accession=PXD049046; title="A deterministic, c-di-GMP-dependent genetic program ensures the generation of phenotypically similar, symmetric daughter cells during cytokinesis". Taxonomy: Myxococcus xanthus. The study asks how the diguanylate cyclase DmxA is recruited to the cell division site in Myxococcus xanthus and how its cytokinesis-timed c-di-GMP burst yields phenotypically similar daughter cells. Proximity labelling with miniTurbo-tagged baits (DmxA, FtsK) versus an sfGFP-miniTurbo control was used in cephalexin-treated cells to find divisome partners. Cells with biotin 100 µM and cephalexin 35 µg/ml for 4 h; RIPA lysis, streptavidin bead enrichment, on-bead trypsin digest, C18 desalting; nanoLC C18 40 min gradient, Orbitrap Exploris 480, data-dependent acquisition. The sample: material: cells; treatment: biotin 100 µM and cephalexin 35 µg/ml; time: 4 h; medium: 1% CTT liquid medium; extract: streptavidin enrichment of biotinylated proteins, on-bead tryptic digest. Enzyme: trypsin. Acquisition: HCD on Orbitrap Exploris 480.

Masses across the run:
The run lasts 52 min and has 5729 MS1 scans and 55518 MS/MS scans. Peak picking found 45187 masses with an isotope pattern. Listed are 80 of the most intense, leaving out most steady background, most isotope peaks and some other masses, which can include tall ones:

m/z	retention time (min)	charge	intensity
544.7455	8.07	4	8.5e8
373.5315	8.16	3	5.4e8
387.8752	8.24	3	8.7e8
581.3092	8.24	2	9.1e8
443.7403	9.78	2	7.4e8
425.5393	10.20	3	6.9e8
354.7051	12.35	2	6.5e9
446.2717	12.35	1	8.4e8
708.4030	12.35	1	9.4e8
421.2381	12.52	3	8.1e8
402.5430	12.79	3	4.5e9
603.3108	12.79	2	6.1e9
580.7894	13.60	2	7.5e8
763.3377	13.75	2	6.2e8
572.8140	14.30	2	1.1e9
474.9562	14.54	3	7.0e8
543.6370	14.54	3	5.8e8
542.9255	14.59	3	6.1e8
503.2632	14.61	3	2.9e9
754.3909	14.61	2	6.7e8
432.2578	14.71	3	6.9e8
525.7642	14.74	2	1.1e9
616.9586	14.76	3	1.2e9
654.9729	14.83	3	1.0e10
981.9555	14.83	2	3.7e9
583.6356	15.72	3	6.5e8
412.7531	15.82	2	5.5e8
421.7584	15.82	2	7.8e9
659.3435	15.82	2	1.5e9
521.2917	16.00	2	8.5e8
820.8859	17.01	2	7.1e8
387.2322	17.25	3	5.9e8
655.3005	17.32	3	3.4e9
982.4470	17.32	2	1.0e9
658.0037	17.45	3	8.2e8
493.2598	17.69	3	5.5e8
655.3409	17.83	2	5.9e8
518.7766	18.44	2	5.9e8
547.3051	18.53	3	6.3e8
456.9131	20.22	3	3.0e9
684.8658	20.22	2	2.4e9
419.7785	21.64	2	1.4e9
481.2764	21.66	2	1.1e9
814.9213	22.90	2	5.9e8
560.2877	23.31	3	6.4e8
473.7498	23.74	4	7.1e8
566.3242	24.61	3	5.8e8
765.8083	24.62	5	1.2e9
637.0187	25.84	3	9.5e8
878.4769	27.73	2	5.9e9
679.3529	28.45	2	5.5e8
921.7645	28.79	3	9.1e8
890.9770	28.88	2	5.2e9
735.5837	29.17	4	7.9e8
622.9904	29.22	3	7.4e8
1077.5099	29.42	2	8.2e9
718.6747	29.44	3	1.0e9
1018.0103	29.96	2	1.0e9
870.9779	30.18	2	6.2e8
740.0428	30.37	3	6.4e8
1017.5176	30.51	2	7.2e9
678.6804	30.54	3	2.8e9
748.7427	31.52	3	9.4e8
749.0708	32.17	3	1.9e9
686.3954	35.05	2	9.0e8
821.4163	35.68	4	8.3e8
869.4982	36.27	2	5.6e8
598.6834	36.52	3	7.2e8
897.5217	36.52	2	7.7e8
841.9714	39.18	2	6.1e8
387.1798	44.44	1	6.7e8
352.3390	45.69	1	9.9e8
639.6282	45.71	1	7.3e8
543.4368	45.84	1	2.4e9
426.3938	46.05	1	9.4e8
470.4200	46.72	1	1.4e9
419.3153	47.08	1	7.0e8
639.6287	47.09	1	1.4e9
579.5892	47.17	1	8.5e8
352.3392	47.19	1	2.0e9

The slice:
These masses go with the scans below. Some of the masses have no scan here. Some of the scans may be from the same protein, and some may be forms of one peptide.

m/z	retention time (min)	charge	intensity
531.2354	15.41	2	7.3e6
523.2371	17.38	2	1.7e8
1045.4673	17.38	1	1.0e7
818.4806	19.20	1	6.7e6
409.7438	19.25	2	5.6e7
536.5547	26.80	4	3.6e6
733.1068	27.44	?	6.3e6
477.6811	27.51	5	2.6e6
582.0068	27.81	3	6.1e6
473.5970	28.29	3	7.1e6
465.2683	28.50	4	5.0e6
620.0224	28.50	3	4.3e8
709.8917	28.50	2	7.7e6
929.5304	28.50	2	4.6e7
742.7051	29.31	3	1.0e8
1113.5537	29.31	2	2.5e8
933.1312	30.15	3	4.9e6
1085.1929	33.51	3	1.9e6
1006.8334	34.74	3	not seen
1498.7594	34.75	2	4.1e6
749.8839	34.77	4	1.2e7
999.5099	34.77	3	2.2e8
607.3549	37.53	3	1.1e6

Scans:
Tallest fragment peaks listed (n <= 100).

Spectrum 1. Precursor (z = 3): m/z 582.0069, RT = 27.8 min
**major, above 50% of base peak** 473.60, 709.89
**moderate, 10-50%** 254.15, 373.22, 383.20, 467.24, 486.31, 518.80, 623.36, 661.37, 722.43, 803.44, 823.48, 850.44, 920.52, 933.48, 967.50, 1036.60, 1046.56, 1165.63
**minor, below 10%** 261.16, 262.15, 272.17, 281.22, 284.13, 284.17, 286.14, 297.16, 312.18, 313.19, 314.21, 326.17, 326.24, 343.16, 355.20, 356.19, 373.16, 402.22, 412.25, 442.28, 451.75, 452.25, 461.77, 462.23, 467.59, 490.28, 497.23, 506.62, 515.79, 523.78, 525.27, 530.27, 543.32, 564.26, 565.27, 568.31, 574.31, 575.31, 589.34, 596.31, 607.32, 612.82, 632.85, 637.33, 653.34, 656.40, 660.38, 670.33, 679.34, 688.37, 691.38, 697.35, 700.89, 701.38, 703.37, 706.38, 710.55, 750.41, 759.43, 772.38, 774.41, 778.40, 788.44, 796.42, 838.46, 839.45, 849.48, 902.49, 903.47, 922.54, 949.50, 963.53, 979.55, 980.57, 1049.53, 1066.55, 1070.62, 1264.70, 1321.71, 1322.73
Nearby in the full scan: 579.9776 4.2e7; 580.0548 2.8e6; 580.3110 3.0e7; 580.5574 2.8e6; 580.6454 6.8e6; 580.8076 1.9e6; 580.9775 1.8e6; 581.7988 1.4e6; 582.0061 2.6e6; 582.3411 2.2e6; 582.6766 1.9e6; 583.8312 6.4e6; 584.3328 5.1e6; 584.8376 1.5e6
Fragment matches:
| m/z | ion |
|---|---|
| 373.22 | y3+ +PTR |
| 486.31 | y4+ +I |
| 623.36 | y5+ +H |
| 312.18 | y5++ |
| 722.43 | y6+ +V |
| 823.48 | y7+ +T |
| 412.25 | y7++ |
| 922.54 | y8+ +V |
| 461.77 | y8++ |
| 979.55 | y9+ +G |
| 490.28 | y9++ |
| 1036.60 | y10+ +G |
| 518.80 | y10++ |
| 1165.63 | y11+ +E |
| 1264.70 | y12+ +V |
| 632.85 | y12++ |
| 1321.71 | y13+ +G |
| 661.37 | y13++ |
| 709.89 | y14++ +P |
| 473.60 | y14+++ |
| 759.43 | y15++ +V |
| 506.62 | y15+++ |
| 326.24 | b3+ +LLV |
| 356.19 | y3-NH3+ |
| 574.31 | y11-H2O++ |
| 700.89 | y14-H2O++ |
| 701.38 | y14-NH3++ |
| 750.41 | y15-H2O++ |
| 254.15 | internal-VPG |
| 286.14 | internal-GVE |
| 343.16 | internal-GVEG |
| 383.20 | internal-PGVE |
Proposed peptides:
1. LLVPGVEGGVTVHIPTR (99%)
From: Aconitate hydratase (acnA, Q1DCK3)

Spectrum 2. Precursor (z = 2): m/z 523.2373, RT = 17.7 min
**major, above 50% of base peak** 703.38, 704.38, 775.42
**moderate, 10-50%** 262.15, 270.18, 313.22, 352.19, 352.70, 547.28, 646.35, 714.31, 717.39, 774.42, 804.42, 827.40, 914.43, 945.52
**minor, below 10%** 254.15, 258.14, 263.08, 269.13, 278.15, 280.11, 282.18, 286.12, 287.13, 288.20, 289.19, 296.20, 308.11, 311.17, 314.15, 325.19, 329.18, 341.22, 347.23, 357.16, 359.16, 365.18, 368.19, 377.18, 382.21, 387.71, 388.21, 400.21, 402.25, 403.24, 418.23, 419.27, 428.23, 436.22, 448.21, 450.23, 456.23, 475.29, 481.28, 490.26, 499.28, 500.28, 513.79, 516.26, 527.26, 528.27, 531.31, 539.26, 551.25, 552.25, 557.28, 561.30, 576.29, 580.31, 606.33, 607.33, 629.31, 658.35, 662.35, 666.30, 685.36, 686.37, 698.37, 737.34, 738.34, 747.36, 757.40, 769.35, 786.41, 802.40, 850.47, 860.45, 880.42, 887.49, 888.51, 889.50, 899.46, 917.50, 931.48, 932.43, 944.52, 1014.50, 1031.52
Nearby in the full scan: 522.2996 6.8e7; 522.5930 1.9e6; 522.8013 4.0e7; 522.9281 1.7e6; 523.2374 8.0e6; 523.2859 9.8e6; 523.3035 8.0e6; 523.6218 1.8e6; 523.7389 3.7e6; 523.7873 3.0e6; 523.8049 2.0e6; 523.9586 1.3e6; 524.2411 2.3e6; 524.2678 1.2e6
Fragment matches:
| m/z | ion |
|---|---|
| 278.15 | y2+ +MK |
| 365.18 | y3+ +S |
| 436.22 | y4+ +A |
| 551.25 | y5+ +D |
| 714.31 | y6+ +Y |
| 827.40 | y7+ +I |
| 914.43 | y8+ +S |
| 314.15 | b3-H2O+ |
Proposed peptides:
1. MSIYDASMK (90%)
From: Aconitate hydratase (acnA, Q1DCK3)
Probable second peptide in the scan: GALSAVVADSR (2+, m/z 523.28): y2+ 262.15, b4+ 329.18, y3+ 377.18, y4+ 448.21, y5+ 547.28, y6+ 646.35, y7+ 717.39, y8+ 804.42, y9+ 917.50

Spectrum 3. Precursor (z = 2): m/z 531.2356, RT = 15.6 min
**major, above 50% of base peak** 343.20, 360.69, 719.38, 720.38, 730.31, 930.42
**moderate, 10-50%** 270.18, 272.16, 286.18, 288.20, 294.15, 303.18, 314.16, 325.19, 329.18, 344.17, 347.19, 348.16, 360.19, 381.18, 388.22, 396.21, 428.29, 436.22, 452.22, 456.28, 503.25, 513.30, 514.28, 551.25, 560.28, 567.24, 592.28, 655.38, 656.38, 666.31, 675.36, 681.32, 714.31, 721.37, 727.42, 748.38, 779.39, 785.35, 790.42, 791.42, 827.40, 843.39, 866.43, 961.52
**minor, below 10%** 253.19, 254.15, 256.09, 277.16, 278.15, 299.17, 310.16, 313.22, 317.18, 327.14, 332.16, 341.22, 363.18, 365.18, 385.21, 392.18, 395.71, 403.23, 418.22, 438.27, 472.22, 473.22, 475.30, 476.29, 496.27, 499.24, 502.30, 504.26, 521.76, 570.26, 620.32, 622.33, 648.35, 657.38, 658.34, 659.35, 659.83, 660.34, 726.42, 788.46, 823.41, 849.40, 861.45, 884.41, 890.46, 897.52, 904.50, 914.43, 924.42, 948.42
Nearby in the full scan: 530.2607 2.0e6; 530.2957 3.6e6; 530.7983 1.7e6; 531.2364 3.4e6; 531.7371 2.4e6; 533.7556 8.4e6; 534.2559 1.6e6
Compared with scan 2, the neutral mass is about 16.00 Da heavier. Moved by the same mass: that scan's y2+ to 294.15, y3+ to 381.18, y4+ to 452.22, y5+ to 567.24, y6+ to 730.31.
Fragment matches:
| m/z | ion |
|---|---|
| 294.15 | y2+ +M[Oxidation]K |
| 381.18 | y3+ +S |
| 452.22 | y4+ +A |
| 567.24 | y5+ +D |
| 730.31 | y6+ +Y |
| 843.39 | y7+ +I |
| 930.42 | y8+ +S |
| 332.16 | b3+ +MSI |
| 317.18 | y3-CH4SO+ |
| 388.22 | y4-CH4SO+ |
| 503.25 | y5-CH4SO+ |
| 666.31 | y6-CH4SO+ |
| 779.39 | y7-CH4SO+ |
| 866.43 | y8-CH4SO+ |
Proposed peptides:
1. MSIYDASM[Oxidation]K (99%)
From: Aconitate hydratase (acnA, Q1DCK3)
Probable second peptide in the scan: VGIAPM[Oxidation]GAVTK (2+, m/z 530.30): b3+ 270.18, b4+ 341.22, b5+ 438.27, y6+ 622.33, y7+ 719.38, y8+ 790.42

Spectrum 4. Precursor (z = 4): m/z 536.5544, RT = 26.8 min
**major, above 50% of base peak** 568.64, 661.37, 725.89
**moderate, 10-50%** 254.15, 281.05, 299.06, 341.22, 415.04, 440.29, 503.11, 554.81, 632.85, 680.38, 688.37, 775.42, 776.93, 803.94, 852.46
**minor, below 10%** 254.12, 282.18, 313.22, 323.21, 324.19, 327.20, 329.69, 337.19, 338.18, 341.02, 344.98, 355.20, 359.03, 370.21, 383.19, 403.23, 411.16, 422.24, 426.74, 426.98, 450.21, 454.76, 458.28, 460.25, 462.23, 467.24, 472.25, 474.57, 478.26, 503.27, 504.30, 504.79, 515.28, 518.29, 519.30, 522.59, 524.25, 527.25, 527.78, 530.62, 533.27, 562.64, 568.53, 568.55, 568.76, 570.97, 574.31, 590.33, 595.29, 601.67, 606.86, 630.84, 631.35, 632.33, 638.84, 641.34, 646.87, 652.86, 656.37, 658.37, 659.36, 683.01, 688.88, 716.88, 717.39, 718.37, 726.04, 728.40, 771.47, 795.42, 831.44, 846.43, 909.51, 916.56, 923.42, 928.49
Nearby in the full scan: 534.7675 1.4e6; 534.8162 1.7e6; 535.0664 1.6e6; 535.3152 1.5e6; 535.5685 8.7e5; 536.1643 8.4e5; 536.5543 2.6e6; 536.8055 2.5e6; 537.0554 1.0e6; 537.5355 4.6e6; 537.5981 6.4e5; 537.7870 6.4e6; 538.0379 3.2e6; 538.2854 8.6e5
Fragment matches:
| m/z | ion |
|---|---|
| 658.37 | y5+ |
| 329.69 | y5++ |
| 454.76 | y7++ +HI |
| 504.30 | y8++ +V |
| 554.81 | y9++ +T |
| 370.21 | y9+++ |
| 632.85 | y11++ +GV |
| 422.24 | y11+++ |
| 661.37 | y12++ +G |
| 725.89 | y13++ +E |
| 775.42 | y14++ +V |
| 803.94 | y15++ +G |
| 852.46 | y16++ +P |
| 568.64 | y16+++ |
| 601.67 | y17+++ +V |
| 341.22 | b3+ +NLL |
| 440.29 | b4+ +V |
| 641.34 | y5-NH3+ |
| 652.86 | y12-NH3++ |
| 716.88 | y13-H2O++ |
| 717.39 | y13-NH3++ |
| 795.42 | y15-NH3++ |
| 323.21 | b3-H2O+ |
| 324.19 | b3-NH3+ |
| 313.22 | a3+ |
| 254.15 | internal-VPG |
| 338.18 | internal-TVH |
| 383.19 | internal-PGVE |
Proposed peptides:
1. NLLVPGVEGGVTVHIPTRER (99%)
From: Aconitate hydratase (acnA, Q1DCK3)

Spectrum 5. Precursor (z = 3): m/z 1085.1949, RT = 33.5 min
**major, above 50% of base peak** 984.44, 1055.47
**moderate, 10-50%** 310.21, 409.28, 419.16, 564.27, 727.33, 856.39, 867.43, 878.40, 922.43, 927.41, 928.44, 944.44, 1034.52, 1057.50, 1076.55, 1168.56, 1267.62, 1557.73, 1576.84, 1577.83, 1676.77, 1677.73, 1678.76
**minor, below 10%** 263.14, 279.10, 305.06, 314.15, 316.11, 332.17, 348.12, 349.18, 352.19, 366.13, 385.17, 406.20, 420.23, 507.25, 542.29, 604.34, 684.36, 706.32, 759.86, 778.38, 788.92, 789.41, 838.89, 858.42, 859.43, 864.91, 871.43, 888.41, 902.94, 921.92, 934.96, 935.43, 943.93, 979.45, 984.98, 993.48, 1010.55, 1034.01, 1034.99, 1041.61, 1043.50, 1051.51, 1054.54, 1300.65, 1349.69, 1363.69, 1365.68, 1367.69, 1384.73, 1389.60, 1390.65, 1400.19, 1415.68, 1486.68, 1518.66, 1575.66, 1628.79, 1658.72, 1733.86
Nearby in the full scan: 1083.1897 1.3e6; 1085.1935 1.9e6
Fragment matches:
| m/z | ion |
|---|---|
| 349.18 | y3+ +SSR |
| 406.20 | y4+ +G |
| 507.25 | y5+ +T |
| 564.27 | y6+ +G |
| 727.33 | y7+ +Y |
| 856.39 | y8+ +E |
| 927.41 | y9+ +A |
| 984.44 | y10+ +G |
| 1055.47 | y11+ +A |
| 1168.56 | y12+ +L |
| 1267.62 | y13+ +V |
| 1576.84 | y16+ +PLV |
| 788.92 | y16++ |
| 332.17 | b3+ +MSI |
| 1389.60 | b12+ |
| 1518.66 | b13+ +E |
| 1575.66 | b14+ +G |
| 943.93 | b17++ +TPL |
| 993.48 | b18++ +V |
| 1349.69 | y14-NH3+ |
| 859.43 | y18-NH3++ |
| 314.15 | b3-H2O+ |
| 1658.72 | b15-H2O+ |
| 878.40 | b16-H2O++ |
| 935.43 | b17-NH3++ |
| 1034.01 | b19-H2O++ |
| 1415.68 | b27-NH3++ |
| 279.10 | internal-YD |
| 310.21 | internal-PLV |
| 385.17 | internal-EGTP |
| 409.28 | internal-PLVV |
| 420.23 | internal-KYQ |
| 1577.83 | y16+ isotope |
Proposed peptides:
1. MSIYDASMKYQAEGTPLVVLAGAEYGTGSSR as its M+1 isotope (99%)
From: Aconitate hydratase (acnA, Q1DCK3)

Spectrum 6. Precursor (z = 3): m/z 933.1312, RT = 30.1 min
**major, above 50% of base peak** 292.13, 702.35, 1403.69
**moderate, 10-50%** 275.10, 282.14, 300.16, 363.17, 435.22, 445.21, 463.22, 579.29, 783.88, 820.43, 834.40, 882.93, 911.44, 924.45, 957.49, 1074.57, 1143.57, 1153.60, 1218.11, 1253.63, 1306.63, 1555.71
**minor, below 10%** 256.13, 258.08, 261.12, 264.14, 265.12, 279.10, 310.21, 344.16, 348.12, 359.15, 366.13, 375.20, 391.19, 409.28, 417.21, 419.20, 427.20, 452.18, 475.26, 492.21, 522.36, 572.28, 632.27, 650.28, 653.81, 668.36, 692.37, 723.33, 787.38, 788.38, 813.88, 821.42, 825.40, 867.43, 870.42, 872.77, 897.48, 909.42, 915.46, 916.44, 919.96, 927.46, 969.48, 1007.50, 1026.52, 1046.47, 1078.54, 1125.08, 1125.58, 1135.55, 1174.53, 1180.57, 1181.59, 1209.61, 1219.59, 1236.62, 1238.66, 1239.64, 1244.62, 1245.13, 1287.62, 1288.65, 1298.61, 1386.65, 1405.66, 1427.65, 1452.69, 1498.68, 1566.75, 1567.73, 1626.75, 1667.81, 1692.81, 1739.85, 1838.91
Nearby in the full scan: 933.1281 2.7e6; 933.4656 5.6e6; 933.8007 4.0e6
Fragment matches:
| m/z | ion |
|---|---|
| 475.26 | y4+ |
| 417.21 | y7++ +SRD |
| 1078.54 | y10+ +TGS |
| 1135.55 | y11+ +G |
| 1298.61 | y12+ +Y |
| 1427.65 | y13+ +E |
| 1498.68 | y14+ +A |
| 1555.71 | y15+ +G |
| 1626.75 | y16+ +A |
| 813.88 | y16++ |
| 1739.85 | y17+ +L |
| 870.42 | y17++ |
| 1838.91 | y18+ +V |
| 919.96 | y18++ |
| 969.48 | y19++ +V |
| 1074.57 | y21++ +PL |
| 1125.08 | y22++ +T |
| 1153.60 | y23++ +G |
| 1218.11 | y24++ +E |
| 1253.63 | y25++ +A |
| 292.13 | b2+ +YQ |
| 363.17 | b3+ +A |
| 492.21 | b4+ +E |
| 650.28 | b6+ +GT |
| 572.28 | y5-H2O+ |
| 911.44 | y18-NH3++ |
| 1209.61 | y24-NH3++ |
| 1244.62 | y25-H2O++ |
| 1245.13 | y25-NH3++ |
| 275.10 | b2-NH3+ |
| 632.27 | b6-H2O+ |
| 264.14 | a2+ |
| 927.46 | precursor-NH3+++ |
| 256.13 | internal-GTP |
| 310.21 | internal-PLV |
| 359.15 | internal-AEGT |
| 409.28 | internal-PLVV |
| 522.36 | internal-PLVVL |
| 1125.58 | y22++ isotope |
Proposed peptides:
1. YQAEGTPLVVLAGAEYGTGSSRDWAAK (99%)
From: Aconitate hydratase (acnA, Q1DCK3)

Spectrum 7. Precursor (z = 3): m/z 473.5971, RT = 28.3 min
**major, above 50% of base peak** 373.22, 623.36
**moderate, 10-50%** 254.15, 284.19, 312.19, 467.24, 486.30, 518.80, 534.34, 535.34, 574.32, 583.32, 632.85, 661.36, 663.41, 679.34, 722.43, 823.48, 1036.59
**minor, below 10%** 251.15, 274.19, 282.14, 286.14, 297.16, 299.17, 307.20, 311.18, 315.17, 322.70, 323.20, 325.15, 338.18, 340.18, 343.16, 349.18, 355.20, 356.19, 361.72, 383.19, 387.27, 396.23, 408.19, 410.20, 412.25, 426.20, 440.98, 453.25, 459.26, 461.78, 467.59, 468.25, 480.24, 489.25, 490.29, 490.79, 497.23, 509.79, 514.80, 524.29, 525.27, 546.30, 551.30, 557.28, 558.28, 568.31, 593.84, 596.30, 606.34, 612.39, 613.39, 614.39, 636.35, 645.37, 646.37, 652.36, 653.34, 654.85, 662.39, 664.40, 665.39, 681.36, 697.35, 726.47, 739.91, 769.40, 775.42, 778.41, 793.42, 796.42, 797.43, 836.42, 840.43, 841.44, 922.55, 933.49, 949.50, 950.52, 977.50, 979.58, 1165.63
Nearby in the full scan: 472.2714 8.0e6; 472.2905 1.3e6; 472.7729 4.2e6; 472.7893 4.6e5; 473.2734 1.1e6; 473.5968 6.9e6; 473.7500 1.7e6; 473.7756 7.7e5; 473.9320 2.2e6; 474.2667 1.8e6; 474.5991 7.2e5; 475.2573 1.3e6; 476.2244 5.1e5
Relative to scan 1, the neutral mass is about 325.23 Da lighter. Shared peaks include scan 1's y8+, y8++, y9++, y10+, y10++, y11+, y12++ and y13++.
Fragment matches:
| m/z | ion |
|---|---|
| 373.22 | y3+ +PTR |
| 486.30 | y4+ +I |
| 623.36 | y5+ +H |
| 312.19 | y5++ |
| 722.43 | y6+ +V |
| 361.72 | y6++ |
| 823.48 | y7+ +T |
| 412.25 | y7++ |
| 922.55 | y8+ +V |
| 461.78 | y8++ |
| 490.29 | y9++ +G |
| 1036.59 | y10+ +G |
| 518.80 | y10++ |
| 1165.63 | y11+ +E |
| 583.32 | y11++ |
| 632.85 | y12++ +V |
| 661.36 | y13++ +G |
| 254.15 | b3+ +PGV |
| 383.19 | b4+ +E |
| 497.23 | b6+ +GG |
| 596.30 | b7+ +V |
| 697.35 | b8+ +T |
| 796.42 | b9+ +V |
| 467.24 | b10++ +H |
| 356.19 | y3-NH3+ |
| 606.34 | y5-NH3+ |
| 509.79 | y10-H2O++ |
| 574.32 | y11-H2O++ |
| 652.36 | y13-H2O++ |
| 679.34 | b8-H2O+ |
| 778.41 | b9-H2O+ |
| 568.31 | a7+ |
| 467.59 | precursor-H2O+++ |
| 251.15 | internal-HI |
| 286.14 | internal-GVE |
| 315.17 | internal-GGVT |
| 338.18 | internal-TVH |
| 343.16 | internal-GVEG |
| 490.79 | y9++ isotope |
Proposed peptides:
1. PGVEGGVTVHIPTR (99%)
From: Aconitate hydratase (acnA, Q1DCK3)

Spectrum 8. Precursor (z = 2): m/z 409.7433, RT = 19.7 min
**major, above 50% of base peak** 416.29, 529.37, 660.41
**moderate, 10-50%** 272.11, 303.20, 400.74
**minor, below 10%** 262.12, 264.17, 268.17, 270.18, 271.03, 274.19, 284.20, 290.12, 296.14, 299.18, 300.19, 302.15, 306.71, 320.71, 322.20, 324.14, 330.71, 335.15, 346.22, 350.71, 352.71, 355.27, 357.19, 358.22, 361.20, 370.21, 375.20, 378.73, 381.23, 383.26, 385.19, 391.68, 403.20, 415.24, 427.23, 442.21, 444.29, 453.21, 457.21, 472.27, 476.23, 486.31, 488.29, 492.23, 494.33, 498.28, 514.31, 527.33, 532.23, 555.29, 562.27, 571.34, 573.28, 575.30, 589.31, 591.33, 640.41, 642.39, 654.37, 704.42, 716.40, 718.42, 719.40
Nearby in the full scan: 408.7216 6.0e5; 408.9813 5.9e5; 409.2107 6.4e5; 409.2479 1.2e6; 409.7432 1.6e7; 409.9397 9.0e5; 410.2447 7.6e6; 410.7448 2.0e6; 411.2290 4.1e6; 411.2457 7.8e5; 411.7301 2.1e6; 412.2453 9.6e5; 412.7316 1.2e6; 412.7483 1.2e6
Fragment matches:
| m/z | ion |
|---|---|
| 303.20 | y3+ +GVK |
| 416.29 | y4+ +L |
| 529.37 | y5+ +L |
| 660.41 | y6+ +M |
| 330.71 | y6++ |
| 381.23 | y7++ +T |
| 290.12 | b3+ +GTM |
| 403.20 | b4+ +L |
| 322.20 | y6-NH3++ |
| 272.11 | b3-H2O+ |
| 385.19 | b4-H2O+ |
| 498.28 | b5-H2O+ |
| 555.29 | b6-H2O+ |
| 654.37 | b7-H2O+ |
| 262.12 | a3+ |
| 375.20 | a4+ |
| 400.74 | precursor-H2O++ |
| 270.18 | internal-LGV |
| 284.20 | internal-LLG |
| 383.26 | internal-LLGV |
| 415.24 | internal-MLLG |
Proposed peptides:
1. GTMLLGVK (99%)
From: Aconitate hydratase (acnA, Q1DCK3)

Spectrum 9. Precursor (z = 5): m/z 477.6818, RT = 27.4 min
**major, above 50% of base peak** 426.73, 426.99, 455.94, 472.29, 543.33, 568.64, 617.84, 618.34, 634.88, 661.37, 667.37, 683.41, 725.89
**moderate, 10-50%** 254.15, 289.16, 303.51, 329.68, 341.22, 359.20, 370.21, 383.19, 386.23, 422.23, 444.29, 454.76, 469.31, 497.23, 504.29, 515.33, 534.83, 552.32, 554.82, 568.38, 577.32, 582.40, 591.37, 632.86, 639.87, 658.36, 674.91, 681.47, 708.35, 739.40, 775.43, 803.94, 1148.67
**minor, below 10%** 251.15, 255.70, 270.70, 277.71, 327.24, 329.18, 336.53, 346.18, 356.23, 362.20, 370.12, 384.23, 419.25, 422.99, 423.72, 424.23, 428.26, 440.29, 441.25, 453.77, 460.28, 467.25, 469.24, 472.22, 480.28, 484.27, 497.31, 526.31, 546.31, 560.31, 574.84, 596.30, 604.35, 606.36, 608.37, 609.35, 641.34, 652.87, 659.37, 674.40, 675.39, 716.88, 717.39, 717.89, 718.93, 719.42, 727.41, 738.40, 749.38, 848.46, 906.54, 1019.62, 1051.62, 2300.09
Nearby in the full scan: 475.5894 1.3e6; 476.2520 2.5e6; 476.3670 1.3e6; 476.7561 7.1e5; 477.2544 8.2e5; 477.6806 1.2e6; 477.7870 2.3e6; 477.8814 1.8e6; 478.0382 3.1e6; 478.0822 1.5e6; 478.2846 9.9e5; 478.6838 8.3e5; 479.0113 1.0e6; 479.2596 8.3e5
Relative to scan 4, the neutral mass is about 241.18 Da heavier. Shared peaks include that scan's y9++, y9+++, y11++, y12++, y13++, y14++, y15++ and y16+++. Moved by the same mass: that scan's b3+ to 582.40 (b5+ here), b4+ to 681.47 (b6+ here).
Fragment matches:
| m/z | ion |
|---|---|
| 658.36 | y5+ |
| 329.68 | y5++ |
| 386.23 | y6++ +I |
| 454.76 | y7++ +H |
| 303.51 | y7+++ |
| 504.29 | y8++ +V |
| 336.53 | y8+++ |
| 554.82 | y9++ +T |
| 370.21 | y9+++ |
| 604.35 | y10++ +V |
| 632.86 | y11++ +G |
| 661.37 | y12++ +G |
| 441.25 | y12+++ |
| 725.89 | y13++ +E |
| 775.43 | y14++ +V |
| 803.94 | y15++ +G |
| 568.64 | y16+++ +P |
| 356.23 | b3+ +LKN |
| 469.31 | b4+ +L |
| 582.40 | b5+ +L |
| 681.47 | b6+ +V |
| 641.34 | y5-NH3+ |
| 716.88 | y13-H2O++ |
| 552.32 | b11-NH3++ |
| 254.15 | internal-VPG |
| 341.22 | internal-NLL |
| 383.19 | internal-PGVE |
| 440.29 | internal-NLLV |
| 497.23 | internal-PGVEGG |
Proposed peptides:
1. LKNLLVPGVEGGVTVHIPTRER (99%)
From: Aconitate hydratase (acnA, Q1DCK3)
Probable second peptide in the scan: RTTLAPSILRPEILEAK (4+, m/z 477.79): b3+ 359.20, y4+ 460.28, b4+ 472.29, b5+ 543.33, b7+ 727.41

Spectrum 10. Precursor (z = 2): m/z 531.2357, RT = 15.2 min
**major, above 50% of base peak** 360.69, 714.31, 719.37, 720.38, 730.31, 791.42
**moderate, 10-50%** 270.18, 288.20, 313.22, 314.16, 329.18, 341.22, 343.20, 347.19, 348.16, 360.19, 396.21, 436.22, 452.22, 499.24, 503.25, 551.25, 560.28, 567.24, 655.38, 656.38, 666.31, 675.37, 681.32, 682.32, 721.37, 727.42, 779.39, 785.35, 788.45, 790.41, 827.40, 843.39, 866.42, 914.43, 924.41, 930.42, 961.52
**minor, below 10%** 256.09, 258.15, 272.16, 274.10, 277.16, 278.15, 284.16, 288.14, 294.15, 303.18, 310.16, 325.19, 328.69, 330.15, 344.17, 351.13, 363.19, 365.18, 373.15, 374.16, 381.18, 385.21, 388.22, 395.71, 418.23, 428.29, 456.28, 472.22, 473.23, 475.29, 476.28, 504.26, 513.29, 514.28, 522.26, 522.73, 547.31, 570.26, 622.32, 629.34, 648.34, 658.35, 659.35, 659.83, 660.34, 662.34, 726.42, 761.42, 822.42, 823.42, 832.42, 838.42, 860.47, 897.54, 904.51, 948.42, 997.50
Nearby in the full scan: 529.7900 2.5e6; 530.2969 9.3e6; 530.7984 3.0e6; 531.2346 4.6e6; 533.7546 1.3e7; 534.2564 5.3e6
Relative to scan 2, the neutral mass is about 16.00 Da heavier. Recurring here: that scan's y2+, y3+, y4+, y5+, y6+, y7+ and y8+.
Fragment matches:
| m/z | ion |
|---|---|
| 278.15 | y2+ +MK |
| 365.18 | y3+ +S |
| 436.22 | y4+ +A |
| 551.25 | y5+ +D |
| 714.31 | y6+ +Y |
| 827.40 | y7+ +I |
| 914.43 | y8+ +S |
| 348.16 | b3+ +M[Oxidation]SI |
| 330.15 | b3-H2O+ |
| 522.73 | precursor-NH3++ |
Proposed peptides:
1. M[Oxidation]SIYDASMK (80%)
2. MSIYDASM[Oxidation]K (10%)
The doubt is over which residue is modified.
From: Aconitate hydratase (acnA, Q1DCK3)
Probable second peptide in the scan: VGIAPM[Oxidation]GAVTK (2+, m/z 530.30): b3+ 270.18, y5+ 475.29, y6+ 622.32, y8+ 790.41

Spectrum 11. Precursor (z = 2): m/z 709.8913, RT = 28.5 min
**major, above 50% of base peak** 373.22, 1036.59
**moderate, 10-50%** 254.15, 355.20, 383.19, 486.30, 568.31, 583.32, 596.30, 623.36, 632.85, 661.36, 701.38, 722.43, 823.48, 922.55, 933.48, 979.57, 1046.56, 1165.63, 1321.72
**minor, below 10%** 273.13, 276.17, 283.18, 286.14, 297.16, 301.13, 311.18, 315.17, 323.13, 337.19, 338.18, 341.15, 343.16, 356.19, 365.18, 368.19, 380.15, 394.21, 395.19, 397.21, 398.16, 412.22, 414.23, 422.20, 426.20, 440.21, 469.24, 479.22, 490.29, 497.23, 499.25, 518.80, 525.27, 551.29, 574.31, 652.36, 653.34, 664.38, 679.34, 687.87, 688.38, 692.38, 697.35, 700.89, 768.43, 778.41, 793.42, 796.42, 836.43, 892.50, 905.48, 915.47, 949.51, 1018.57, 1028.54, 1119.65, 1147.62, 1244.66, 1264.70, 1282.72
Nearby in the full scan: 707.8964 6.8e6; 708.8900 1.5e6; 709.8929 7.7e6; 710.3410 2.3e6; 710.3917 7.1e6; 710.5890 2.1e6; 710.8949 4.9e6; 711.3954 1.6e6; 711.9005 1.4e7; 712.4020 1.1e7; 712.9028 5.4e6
Same neutral mass as scan 7, at another charge and at about the same time. Shared peaks include that scan's y8+, y9++, y10+, y10++, y11+, y11++, y12++ and y13++.
Fragment matches:
| m/z | ion |
|---|---|
| 276.17 | y2+ +TR |
| 373.22 | y3+ +P |
| 486.30 | y4+ +I |
| 623.36 | y5+ +H |
| 722.43 | y6+ +V |
| 823.48 | y7+ +T |
| 922.55 | y8+ +V |
| 979.57 | y9+ +G |
| 490.29 | y9++ |
| 1036.59 | y10+ +G |
| 518.80 | y10++ |
| 1165.63 | y11+ +E |
| 583.32 | y11++ |
| 1264.70 | y12+ +V |
| 632.85 | y12++ |
| 1321.72 | y13+ +G |
| 661.36 | y13++ |
| 254.15 | b3+ +PGV |
| 383.19 | b4+ +E |
| 440.21 | b5+ +G |
| 497.23 | b6+ +G |
| 596.30 | b7+ +V |
| 697.35 | b8+ +T |
| 796.42 | b9+ +V |
| 933.48 | b10+ +H |
| 1046.56 | b11+ +I |
| 1244.66 | b13+ +PT |
| 356.19 | y3-NH3+ |
| 1018.57 | y10-H2O+ |
| 1147.62 | y11-H2O+ |
| 574.31 | y11-H2O++ |
| 652.36 | y13-H2O++ |
| 365.18 | b4-H2O+ |
| 422.20 | b5-H2O+ |
| 479.22 | b6-H2O+ |
| 679.34 | b8-H2O+ |
| 778.41 | b9-H2O+ |
| 915.47 | b10-H2O+ |
| 1028.54 | b11-H2O+ |
| 355.20 | a4+ |
| 412.22 | a5+ |
| 469.24 | a6+ |
| 568.31 | a7+ |
| 768.43 | a9+ |
| 905.48 | a10+ |
| 700.89 | precursor-H2O++ |
| 286.14 | internal-GVE |
| 315.17 | internal-GGVT |
| 338.18 | internal-TVH |
| 343.16 | internal-GVEG |
| 701.38 | precursor-H2O++ isotope |
Proposed peptides:
1. PGVEGGVTVHIPTR (99%)
From: Aconitate hydratase (acnA, Q1DCK3)

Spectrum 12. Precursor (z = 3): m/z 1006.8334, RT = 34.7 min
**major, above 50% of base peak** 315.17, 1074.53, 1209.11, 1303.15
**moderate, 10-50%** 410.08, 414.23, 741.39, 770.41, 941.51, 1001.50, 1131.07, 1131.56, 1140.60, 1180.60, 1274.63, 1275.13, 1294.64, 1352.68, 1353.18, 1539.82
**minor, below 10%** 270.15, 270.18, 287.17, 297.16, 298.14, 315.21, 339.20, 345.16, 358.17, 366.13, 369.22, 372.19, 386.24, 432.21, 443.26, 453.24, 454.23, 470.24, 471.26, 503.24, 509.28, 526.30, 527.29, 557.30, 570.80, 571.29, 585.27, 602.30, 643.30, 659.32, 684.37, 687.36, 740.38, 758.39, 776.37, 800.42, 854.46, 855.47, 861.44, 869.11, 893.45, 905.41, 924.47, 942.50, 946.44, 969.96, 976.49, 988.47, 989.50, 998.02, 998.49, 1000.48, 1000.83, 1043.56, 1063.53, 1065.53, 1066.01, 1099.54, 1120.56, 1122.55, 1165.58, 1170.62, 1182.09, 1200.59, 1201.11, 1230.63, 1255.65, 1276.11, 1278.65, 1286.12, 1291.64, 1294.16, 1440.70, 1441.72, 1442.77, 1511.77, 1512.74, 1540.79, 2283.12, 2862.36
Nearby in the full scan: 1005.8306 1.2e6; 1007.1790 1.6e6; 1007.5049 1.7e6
Fragment matches:
| m/z | ion |
|---|---|
| 470.24 | y4+ |
| 571.29 | y5+ +T |
| 684.37 | y6+ +L |
| 741.39 | y7+ +G |
| 854.46 | y8+ +L |
| 941.51 | y9+ +S |
| 1140.60 | y11+ +AQ |
| 570.80 | y11++ |
| 1255.65 | y12+ +D |
| 1440.70 | y14+ +GQ |
| 1511.77 | y15+ +A |
| 905.41 | y17++ +FE[Cation:Na] |
| 1074.53 | y20++ +PLQ |
| 1131.07 | y21++ +L |
| 1180.60 | y22++ +V |
| 1209.11 | y23++ +G |
| 1274.63 | y24++ +M |
| 1303.15 | y25++ +G |
| 1352.68 | y26++ +V |
| 315.17 | b3+ +SNL |
| 414.23 | b4+ +V |
| 471.26 | b5+ +G |
| 602.30 | b6+ +M |
| 659.32 | b7+ +G |
| 758.39 | b8+ +V |
| 924.47 | y9-NH3+ |
| 1065.53 | y20-H2O++ |
| 1066.01 | y20-NH3++ |
| 1122.55 | y21-NH3++ |
| 1200.59 | y23-NH3++ |
| 1294.64 | y25-NH3++ |
| 297.16 | b3-H2O+ |
| 298.14 | b3-NH3+ |
| 453.24 | b5-H2O+ |
| 454.23 | b5-NH3+ |
| 585.27 | b6-NH3+ |
| 740.38 | b8-H2O+ |
| 287.17 | a3+ |
| 386.24 | a4+ |
| 443.26 | a5+ |
| 1000.83 | precursor-H2O+++ |
| 270.18 | internal-LVG |
| 339.20 | internal-PLQ |
| 345.16 | internal-VGMG |
| 1275.13 | y24++ isotope |
| 1353.18 | y26++ isotope |
Proposed peptides:
1. SNLVGMGVLPLQFEAGQDAQSLGLTGHEK with a sodium ion in place of a proton (+21.982 Da) (unlocalised) (90%)
From: Aconitate hydratase (acnA, Q1DCK3)

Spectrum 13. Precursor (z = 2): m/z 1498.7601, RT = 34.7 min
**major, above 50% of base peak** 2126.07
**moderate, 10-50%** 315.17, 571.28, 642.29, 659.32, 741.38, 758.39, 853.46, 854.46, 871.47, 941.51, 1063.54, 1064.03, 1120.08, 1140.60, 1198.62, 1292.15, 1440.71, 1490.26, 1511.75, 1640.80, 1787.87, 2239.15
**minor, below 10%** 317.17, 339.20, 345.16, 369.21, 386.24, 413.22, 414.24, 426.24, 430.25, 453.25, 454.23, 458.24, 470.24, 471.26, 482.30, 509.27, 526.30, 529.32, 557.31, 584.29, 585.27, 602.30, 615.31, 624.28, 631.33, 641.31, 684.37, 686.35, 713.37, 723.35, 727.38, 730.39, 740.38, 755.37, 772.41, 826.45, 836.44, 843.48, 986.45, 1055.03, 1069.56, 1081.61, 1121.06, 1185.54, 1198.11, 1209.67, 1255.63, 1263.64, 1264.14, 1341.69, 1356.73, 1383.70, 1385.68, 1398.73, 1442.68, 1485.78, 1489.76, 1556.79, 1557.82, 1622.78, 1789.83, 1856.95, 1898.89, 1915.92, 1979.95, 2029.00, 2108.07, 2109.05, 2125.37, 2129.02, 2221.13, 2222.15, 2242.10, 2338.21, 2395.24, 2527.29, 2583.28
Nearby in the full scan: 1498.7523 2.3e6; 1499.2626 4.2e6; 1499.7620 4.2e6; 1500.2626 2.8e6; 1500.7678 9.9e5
Against scan 12, the neutral mass is about 21.97 Da lighter. Shared peaks include scan 12's y5+, y6+, y7+, y9+, y11+, y12+, y14+ and y15+. Moved by the same mass, divided by the ion's charge: that scan's y20++ to 1063.54, y21++ to 1120.08, y23++ to 1198.11, y24++ to 1263.64, y25++ to 1292.15.
Fragment matches:
| m/z | ion |
|---|---|
| 413.22 | y3+ +HEK |
| 470.24 | y4+ +G |
| 571.28 | y5+ +T |
| 684.37 | y6+ +L |
| 741.38 | y7+ +G |
| 941.51 | y9+ +SL |
| 1069.56 | y10+ +Q |
| 1140.60 | y11+ +A |
| 1255.63 | y12+ +D |
| 1383.70 | y13+ +Q |
| 1440.71 | y14+ +G |
| 1511.75 | y15+ +A |
| 1640.80 | y16+ +E |
| 1787.87 | y17+ +F |
| 1915.92 | y18+ +Q |
| 2029.00 | y19+ +L |
| 2126.07 | y20+ +P |
| 1063.54 | y20++ |
| 2239.15 | y21+ +L |
| 1120.08 | y21++ |
| 2338.21 | y22+ +V |
| 2395.24 | y23+ +G |
| 1198.11 | y23++ |
| 1263.64 | y24++ +M |
| 2583.28 | y25+ +G |
| 1292.15 | y25++ |
| 1341.69 | y26++ +V |
| 315.17 | b3+ +SNL |
| 414.24 | b4+ +V |
| 471.26 | b5+ +G |
| 602.30 | b6+ +M |
| 659.32 | b7+ +G |
| 758.39 | b8+ +V |
| 871.47 | b9+ +L |
| 1081.61 | b11+ +PL |
| 1209.67 | b12+ +Q |
| 1356.73 | b13+ +F |
| 1485.78 | b14+ +E |
| 1856.95 | b18+ |
| 2527.29 | b25+ |
| 1622.78 | y16-H2O+ |
| 1898.89 | y18-NH3+ |
| 2108.07 | y20-H2O+ |
| 2109.05 | y20-NH3+ |
| 1055.03 | y20-NH3++ |
| 2221.13 | y21-H2O+ |
| 2222.15 | y21-NH3+ |
| 453.25 | b5-H2O+ |
| 454.23 | b5-NH3+ |
| 584.29 | b6-H2O+ |
| 585.27 | b6-NH3+ |
| 641.31 | b7-H2O+ |
| 642.29 | b7-NH3+ |
| 740.38 | b8-H2O+ |
| 853.46 | b9-H2O+ |
| 386.24 | a4+ |
| 631.33 | a7+ |
| 730.39 | a8+ |
| 843.48 | a9+ |
| 1489.76 | precursor-H2O++ |
| 1490.26 | precursor-NH3++ |
| 339.20 | internal-PLQ |
| 345.16 | internal-VGMG |
| 615.31 | internal-PLQFE |
| 686.35 | internal-PLQFEA |
| 1198.62 | y23++ isotope |
| 1264.14 | y24++ isotope |
Proposed peptides:
1. SNLVGMGVLPLQFEAGQDAQSLGLTGHEK (99%)
From: Aconitate hydratase (acnA, Q1DCK3)

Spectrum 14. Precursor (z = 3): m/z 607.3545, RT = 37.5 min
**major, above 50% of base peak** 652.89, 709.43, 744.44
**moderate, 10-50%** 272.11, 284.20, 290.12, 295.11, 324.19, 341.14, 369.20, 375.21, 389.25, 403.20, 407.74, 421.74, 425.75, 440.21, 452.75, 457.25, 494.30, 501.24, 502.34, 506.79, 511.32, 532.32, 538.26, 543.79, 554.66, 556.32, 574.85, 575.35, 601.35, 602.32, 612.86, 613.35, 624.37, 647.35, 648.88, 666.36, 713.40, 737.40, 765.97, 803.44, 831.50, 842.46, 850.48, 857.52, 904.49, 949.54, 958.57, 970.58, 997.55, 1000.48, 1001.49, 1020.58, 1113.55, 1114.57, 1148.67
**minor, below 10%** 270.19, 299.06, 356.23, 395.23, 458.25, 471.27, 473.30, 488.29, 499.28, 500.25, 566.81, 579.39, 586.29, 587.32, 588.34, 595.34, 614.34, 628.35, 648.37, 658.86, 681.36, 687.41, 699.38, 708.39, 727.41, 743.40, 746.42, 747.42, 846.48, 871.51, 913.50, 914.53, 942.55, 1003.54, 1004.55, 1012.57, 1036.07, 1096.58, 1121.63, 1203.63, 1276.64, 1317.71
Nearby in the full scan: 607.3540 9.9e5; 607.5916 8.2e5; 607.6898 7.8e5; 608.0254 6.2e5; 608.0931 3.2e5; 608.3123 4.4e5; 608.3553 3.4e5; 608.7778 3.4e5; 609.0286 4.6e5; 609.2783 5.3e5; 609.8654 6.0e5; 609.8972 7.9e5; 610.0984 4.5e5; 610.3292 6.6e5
Against scan 8, this peptide measures about 1001.57 Da heavier. Recurring here: scan 8's b3+ and b4+. Shifted by that mass, divided by the ion's charge: scan 8's y6++ to 831.50 (y15++ here).
Fragment matches:
| m/z | ion |
|---|---|
| 538.26 | y4+ |
| 666.36 | y5+ +K |
| 737.40 | y6+ +A |
| 369.20 | y6++ |
| 850.48 | y7+ +I |
| 425.75 | y7++ |
| 949.54 | y8+ +V |
| 1020.58 | y9+ +A |
| 1148.67 | y10+ +K |
| 574.85 | y10++ |
| 624.37 | y11++ +V |
| 652.89 | y12++ +G |
| 709.43 | y13++ +L |
| 765.97 | y14++ +L |
| 831.50 | y15++ +M |
| 554.66 | y15+++ |
| 290.12 | b3+ +GTM |
| 403.20 | b4+ +L |
| 871.51 | b9+ |
| 970.58 | b10+ +V |
| 1003.54 | y9-NH3+ |
| 272.11 | b3-H2O+ |
| 601.35 | precursor-H2O+++ |
| 284.20 | internal-LLG |
| 575.35 | y10++ isotope |
| 1004.55 | y9-NH3+ isotope |
Proposed peptides:
1. GTMLLGVKAVIAKSFER (99%)
From: Aconitate hydratase (acnA, Q1DCK3)
Probable second peptide in the scan: ESAAVQIYTLGNALLTR (3+, m/z 607.33): y3+ 389.25, y4+ 502.34, y7+ 744.44, y8+ 857.52, y9+ 958.57, y10+ 1121.63

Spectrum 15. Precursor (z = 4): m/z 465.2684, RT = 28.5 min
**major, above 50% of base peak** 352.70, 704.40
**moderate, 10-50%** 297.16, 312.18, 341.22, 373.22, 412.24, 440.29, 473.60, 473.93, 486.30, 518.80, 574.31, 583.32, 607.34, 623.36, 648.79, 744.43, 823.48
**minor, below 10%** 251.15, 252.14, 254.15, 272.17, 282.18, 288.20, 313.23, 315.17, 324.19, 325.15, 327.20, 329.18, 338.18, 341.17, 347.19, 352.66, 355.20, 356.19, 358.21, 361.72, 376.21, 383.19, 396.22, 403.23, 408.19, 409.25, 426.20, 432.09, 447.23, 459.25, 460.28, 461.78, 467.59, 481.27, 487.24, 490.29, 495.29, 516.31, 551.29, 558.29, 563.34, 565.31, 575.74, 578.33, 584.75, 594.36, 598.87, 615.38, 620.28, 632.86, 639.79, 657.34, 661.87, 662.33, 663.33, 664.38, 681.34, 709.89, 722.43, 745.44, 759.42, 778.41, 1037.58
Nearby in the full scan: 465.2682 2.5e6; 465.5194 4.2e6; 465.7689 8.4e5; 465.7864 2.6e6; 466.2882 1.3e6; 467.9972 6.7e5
Against scan 1, this peptide measures about 114.05 Da heavier. Recurring here: scan 1's y7++, y8++, y9++, y10++, y12++, y14++, y14+++ and y15++. Moved by the same mass: that scan's b3+ to 440.29 (b4+ here).
Fragment matches:
| m/z | ion |
|---|---|
| 373.22 | y3+ +PTR |
| 486.30 | y4+ +I |
| 623.36 | y5+ +H |
| 312.18 | y5++ |
| 722.43 | y6+ +V |
| 361.72 | y6++ |
| 823.48 | y7+ +T |
| 412.24 | y7++ |
| 461.78 | y8++ +V |
| 490.29 | y9++ +G |
| 518.80 | y10++ +G |
| 583.32 | y11++ +E |
| 632.86 | y12++ +V |
| 709.89 | y14++ +PG |
| 473.60 | y14+++ |
| 759.42 | y15++ +V |
| 341.22 | b3+ +NLL |
| 440.29 | b4+ +V |
| 594.36 | b6+ +PG |
| 356.19 | y3-NH3+ |
| 403.23 | y7-H2O++ |
| 574.31 | y11-H2O++ |
| 324.19 | b3-NH3+ |
| 313.23 | a3+ |
| 251.15 | internal-HI |
| 254.15 | internal-VPG |
| 315.17 | internal-GGVT |
| 338.18 | internal-TVH |
| 383.19 | internal-PGVE |
| 473.93 | y14+++ isotope |
Proposed peptides:
1. NLLVPGVEGGVTVHIPTR (99%)
From: Aconitate hydratase (acnA, Q1DCK3)

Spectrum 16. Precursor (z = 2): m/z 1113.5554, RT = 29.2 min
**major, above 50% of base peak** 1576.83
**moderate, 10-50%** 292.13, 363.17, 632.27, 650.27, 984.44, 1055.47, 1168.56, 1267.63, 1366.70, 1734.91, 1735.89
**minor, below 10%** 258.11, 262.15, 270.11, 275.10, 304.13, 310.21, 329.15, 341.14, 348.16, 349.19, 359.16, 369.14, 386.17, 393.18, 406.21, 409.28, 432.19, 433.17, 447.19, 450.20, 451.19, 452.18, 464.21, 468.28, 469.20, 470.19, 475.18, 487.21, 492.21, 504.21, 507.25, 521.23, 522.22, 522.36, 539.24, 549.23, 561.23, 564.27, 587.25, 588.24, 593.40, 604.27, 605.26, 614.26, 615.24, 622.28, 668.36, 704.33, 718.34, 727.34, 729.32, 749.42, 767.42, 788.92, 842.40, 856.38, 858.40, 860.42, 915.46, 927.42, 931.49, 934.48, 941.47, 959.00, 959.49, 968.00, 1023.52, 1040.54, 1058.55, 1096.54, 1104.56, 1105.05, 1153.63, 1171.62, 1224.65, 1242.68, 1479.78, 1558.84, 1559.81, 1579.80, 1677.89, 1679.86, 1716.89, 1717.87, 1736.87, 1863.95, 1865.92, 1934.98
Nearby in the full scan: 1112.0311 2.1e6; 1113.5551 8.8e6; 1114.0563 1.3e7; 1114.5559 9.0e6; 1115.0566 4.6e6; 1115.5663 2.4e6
Compared with scan 6, the neutral mass is about 571.28 Da lighter. Shared peaks include that scan's b2+, b3+, b4+ and b6+. Moved by the same mass: scan 6's y11+ to 564.27 (y6+ here), y12+ to 727.34 (y7+ here), y13+ to 856.38 (y8+ here), y14+ to 927.42 (y9+ here), y15+ to 984.44 (y10+ here).
Fragment matches:
| m/z | ion |
|---|---|
| 262.15 | y2+ +SR |
| 406.21 | y4+ +GS |
| 507.25 | y5+ +T |
| 564.27 | y6+ +G |
| 727.34 | y7+ +Y |
| 856.38 | y8+ +E |
| 927.42 | y9+ +A |
| 984.44 | y10+ +G |
| 1055.47 | y11+ +A |
| 1168.56 | y12+ +L |
| 1267.63 | y13+ +V |
| 1366.70 | y14+ +V |
| 1479.78 | y15+ +L |
| 1576.83 | y16+ +P |
| 788.92 | y16++ |
| 1677.89 | y17+ +T |
| 1734.91 | y18+ +G |
| 1863.95 | y19+ +E |
| 1934.98 | y20+ +A |
| 968.00 | y20++ |
| 292.13 | b2+ +YQ |
| 363.17 | b3+ +A |
| 492.21 | b4+ +E |
| 549.23 | b5+ +G |
| 650.27 | b6+ +T |
| 860.42 | b8+ +PL |
| 959.49 | b9+ +V |
| 1058.55 | b10+ +V |
| 1242.68 | b12+ +LA |
| 1559.81 | y16-NH3+ |
| 1716.89 | y18-H2O+ |
| 1717.87 | y18-NH3+ |
| 1023.52 | y21-NH3++ |
| 275.10 | b2-NH3+ |
| 475.18 | b4-NH3+ |
| 632.27 | b6-H2O+ |
| 729.32 | b7-H2O+ |
| 842.40 | b8-H2O+ |
| 941.47 | b9-H2O+ |
| 1040.54 | b10-H2O+ |
| 1153.63 | b11-H2O+ |
| 1224.65 | b12-H2O+ |
| 464.21 | a4+ |
| 521.23 | a5+ |
| 931.49 | a9+ |
| 1104.56 | precursor-H2O++ |
| 1105.05 | precursor-NH3++ |
| 258.11 | internal-AEG |
| 310.21 | internal-PLV |
| 329.15 | internal-QAE |
| 359.16 | internal-AEGT |
| 386.17 | internal-QAEG |
| 409.28 | internal-PLVV |
| 522.36 | internal-PLVVL |
| 593.40 | internal-PLVVLA |
Proposed peptides:
1. YQAEGTPLVVLAGAEYGTGSSR (99%)
From: Aconitate hydratase (acnA, Q1DCK3)

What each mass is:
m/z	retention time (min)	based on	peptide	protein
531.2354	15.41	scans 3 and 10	MSIYDASM[Oxidation]K	acnA
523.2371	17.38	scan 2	MSIYDASMK	acnA
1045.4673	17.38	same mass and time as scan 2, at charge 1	MSIYDASMK	acnA
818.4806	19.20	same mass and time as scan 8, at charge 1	GTMLLGVK	acnA
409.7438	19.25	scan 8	GTMLLGVK	acnA
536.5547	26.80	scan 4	NLLVPGVEGGVTVHIPTRER	acnA
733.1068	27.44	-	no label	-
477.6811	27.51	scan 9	LKNLLVPGVEGGVTVHIPTRER	acnA
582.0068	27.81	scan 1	LLVPGVEGGVTVHIPTR	acnA
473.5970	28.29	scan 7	PGVEGGVTVHIPTR	acnA
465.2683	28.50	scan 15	NLLVPGVEGGVTVHIPTR	acnA
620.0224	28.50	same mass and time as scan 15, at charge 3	NLLVPGVEGGVTVHIPTR	acnA
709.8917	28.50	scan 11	PGVEGGVTVHIPTR	acnA
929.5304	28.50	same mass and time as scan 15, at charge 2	NLLVPGVEGGVTVHIPTR	acnA
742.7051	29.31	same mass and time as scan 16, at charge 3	YQAEGTPLVVLAGAEYGTGSSR	acnA
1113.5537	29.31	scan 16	YQAEGTPLVVLAGAEYGTGSSR	acnA
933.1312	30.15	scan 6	YQAEGTPLVVLAGAEYGTGSSRDWAAK	acnA
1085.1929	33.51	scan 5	MSIYDASMKYQAEGTPLVVLAGAEYGTGSSR as its M+1 isotope	acnA
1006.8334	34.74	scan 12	SNLVGMGVLPLQFEAGQDAQSLGLTGHEK and a sodium ion in place of a proton (+21.982 Da), position not fixed by the fragments	acnA
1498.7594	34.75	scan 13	SNLVGMGVLPLQFEAGQDAQSLGLTGHEK	acnA
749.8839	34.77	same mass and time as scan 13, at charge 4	SNLVGMGVLPLQFEAGQDAQSLGLTGHEK	acnA
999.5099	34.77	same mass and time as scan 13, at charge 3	SNLVGMGVLPLQFEAGQDAQSLGLTGHEK	acnA
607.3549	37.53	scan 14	GTMLLGVKAVIAKSFER	acnA

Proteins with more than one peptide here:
- Scans 1, 2, 3, 4, 5, 6, 7, 8, 9, 10, 11, 12, 13, 14, 15 and 16: 12 peptides of Aconitate hydratase (acnA, Q1DCK3). These scans cover residues 743-817 and 821-849 of its 909 residues.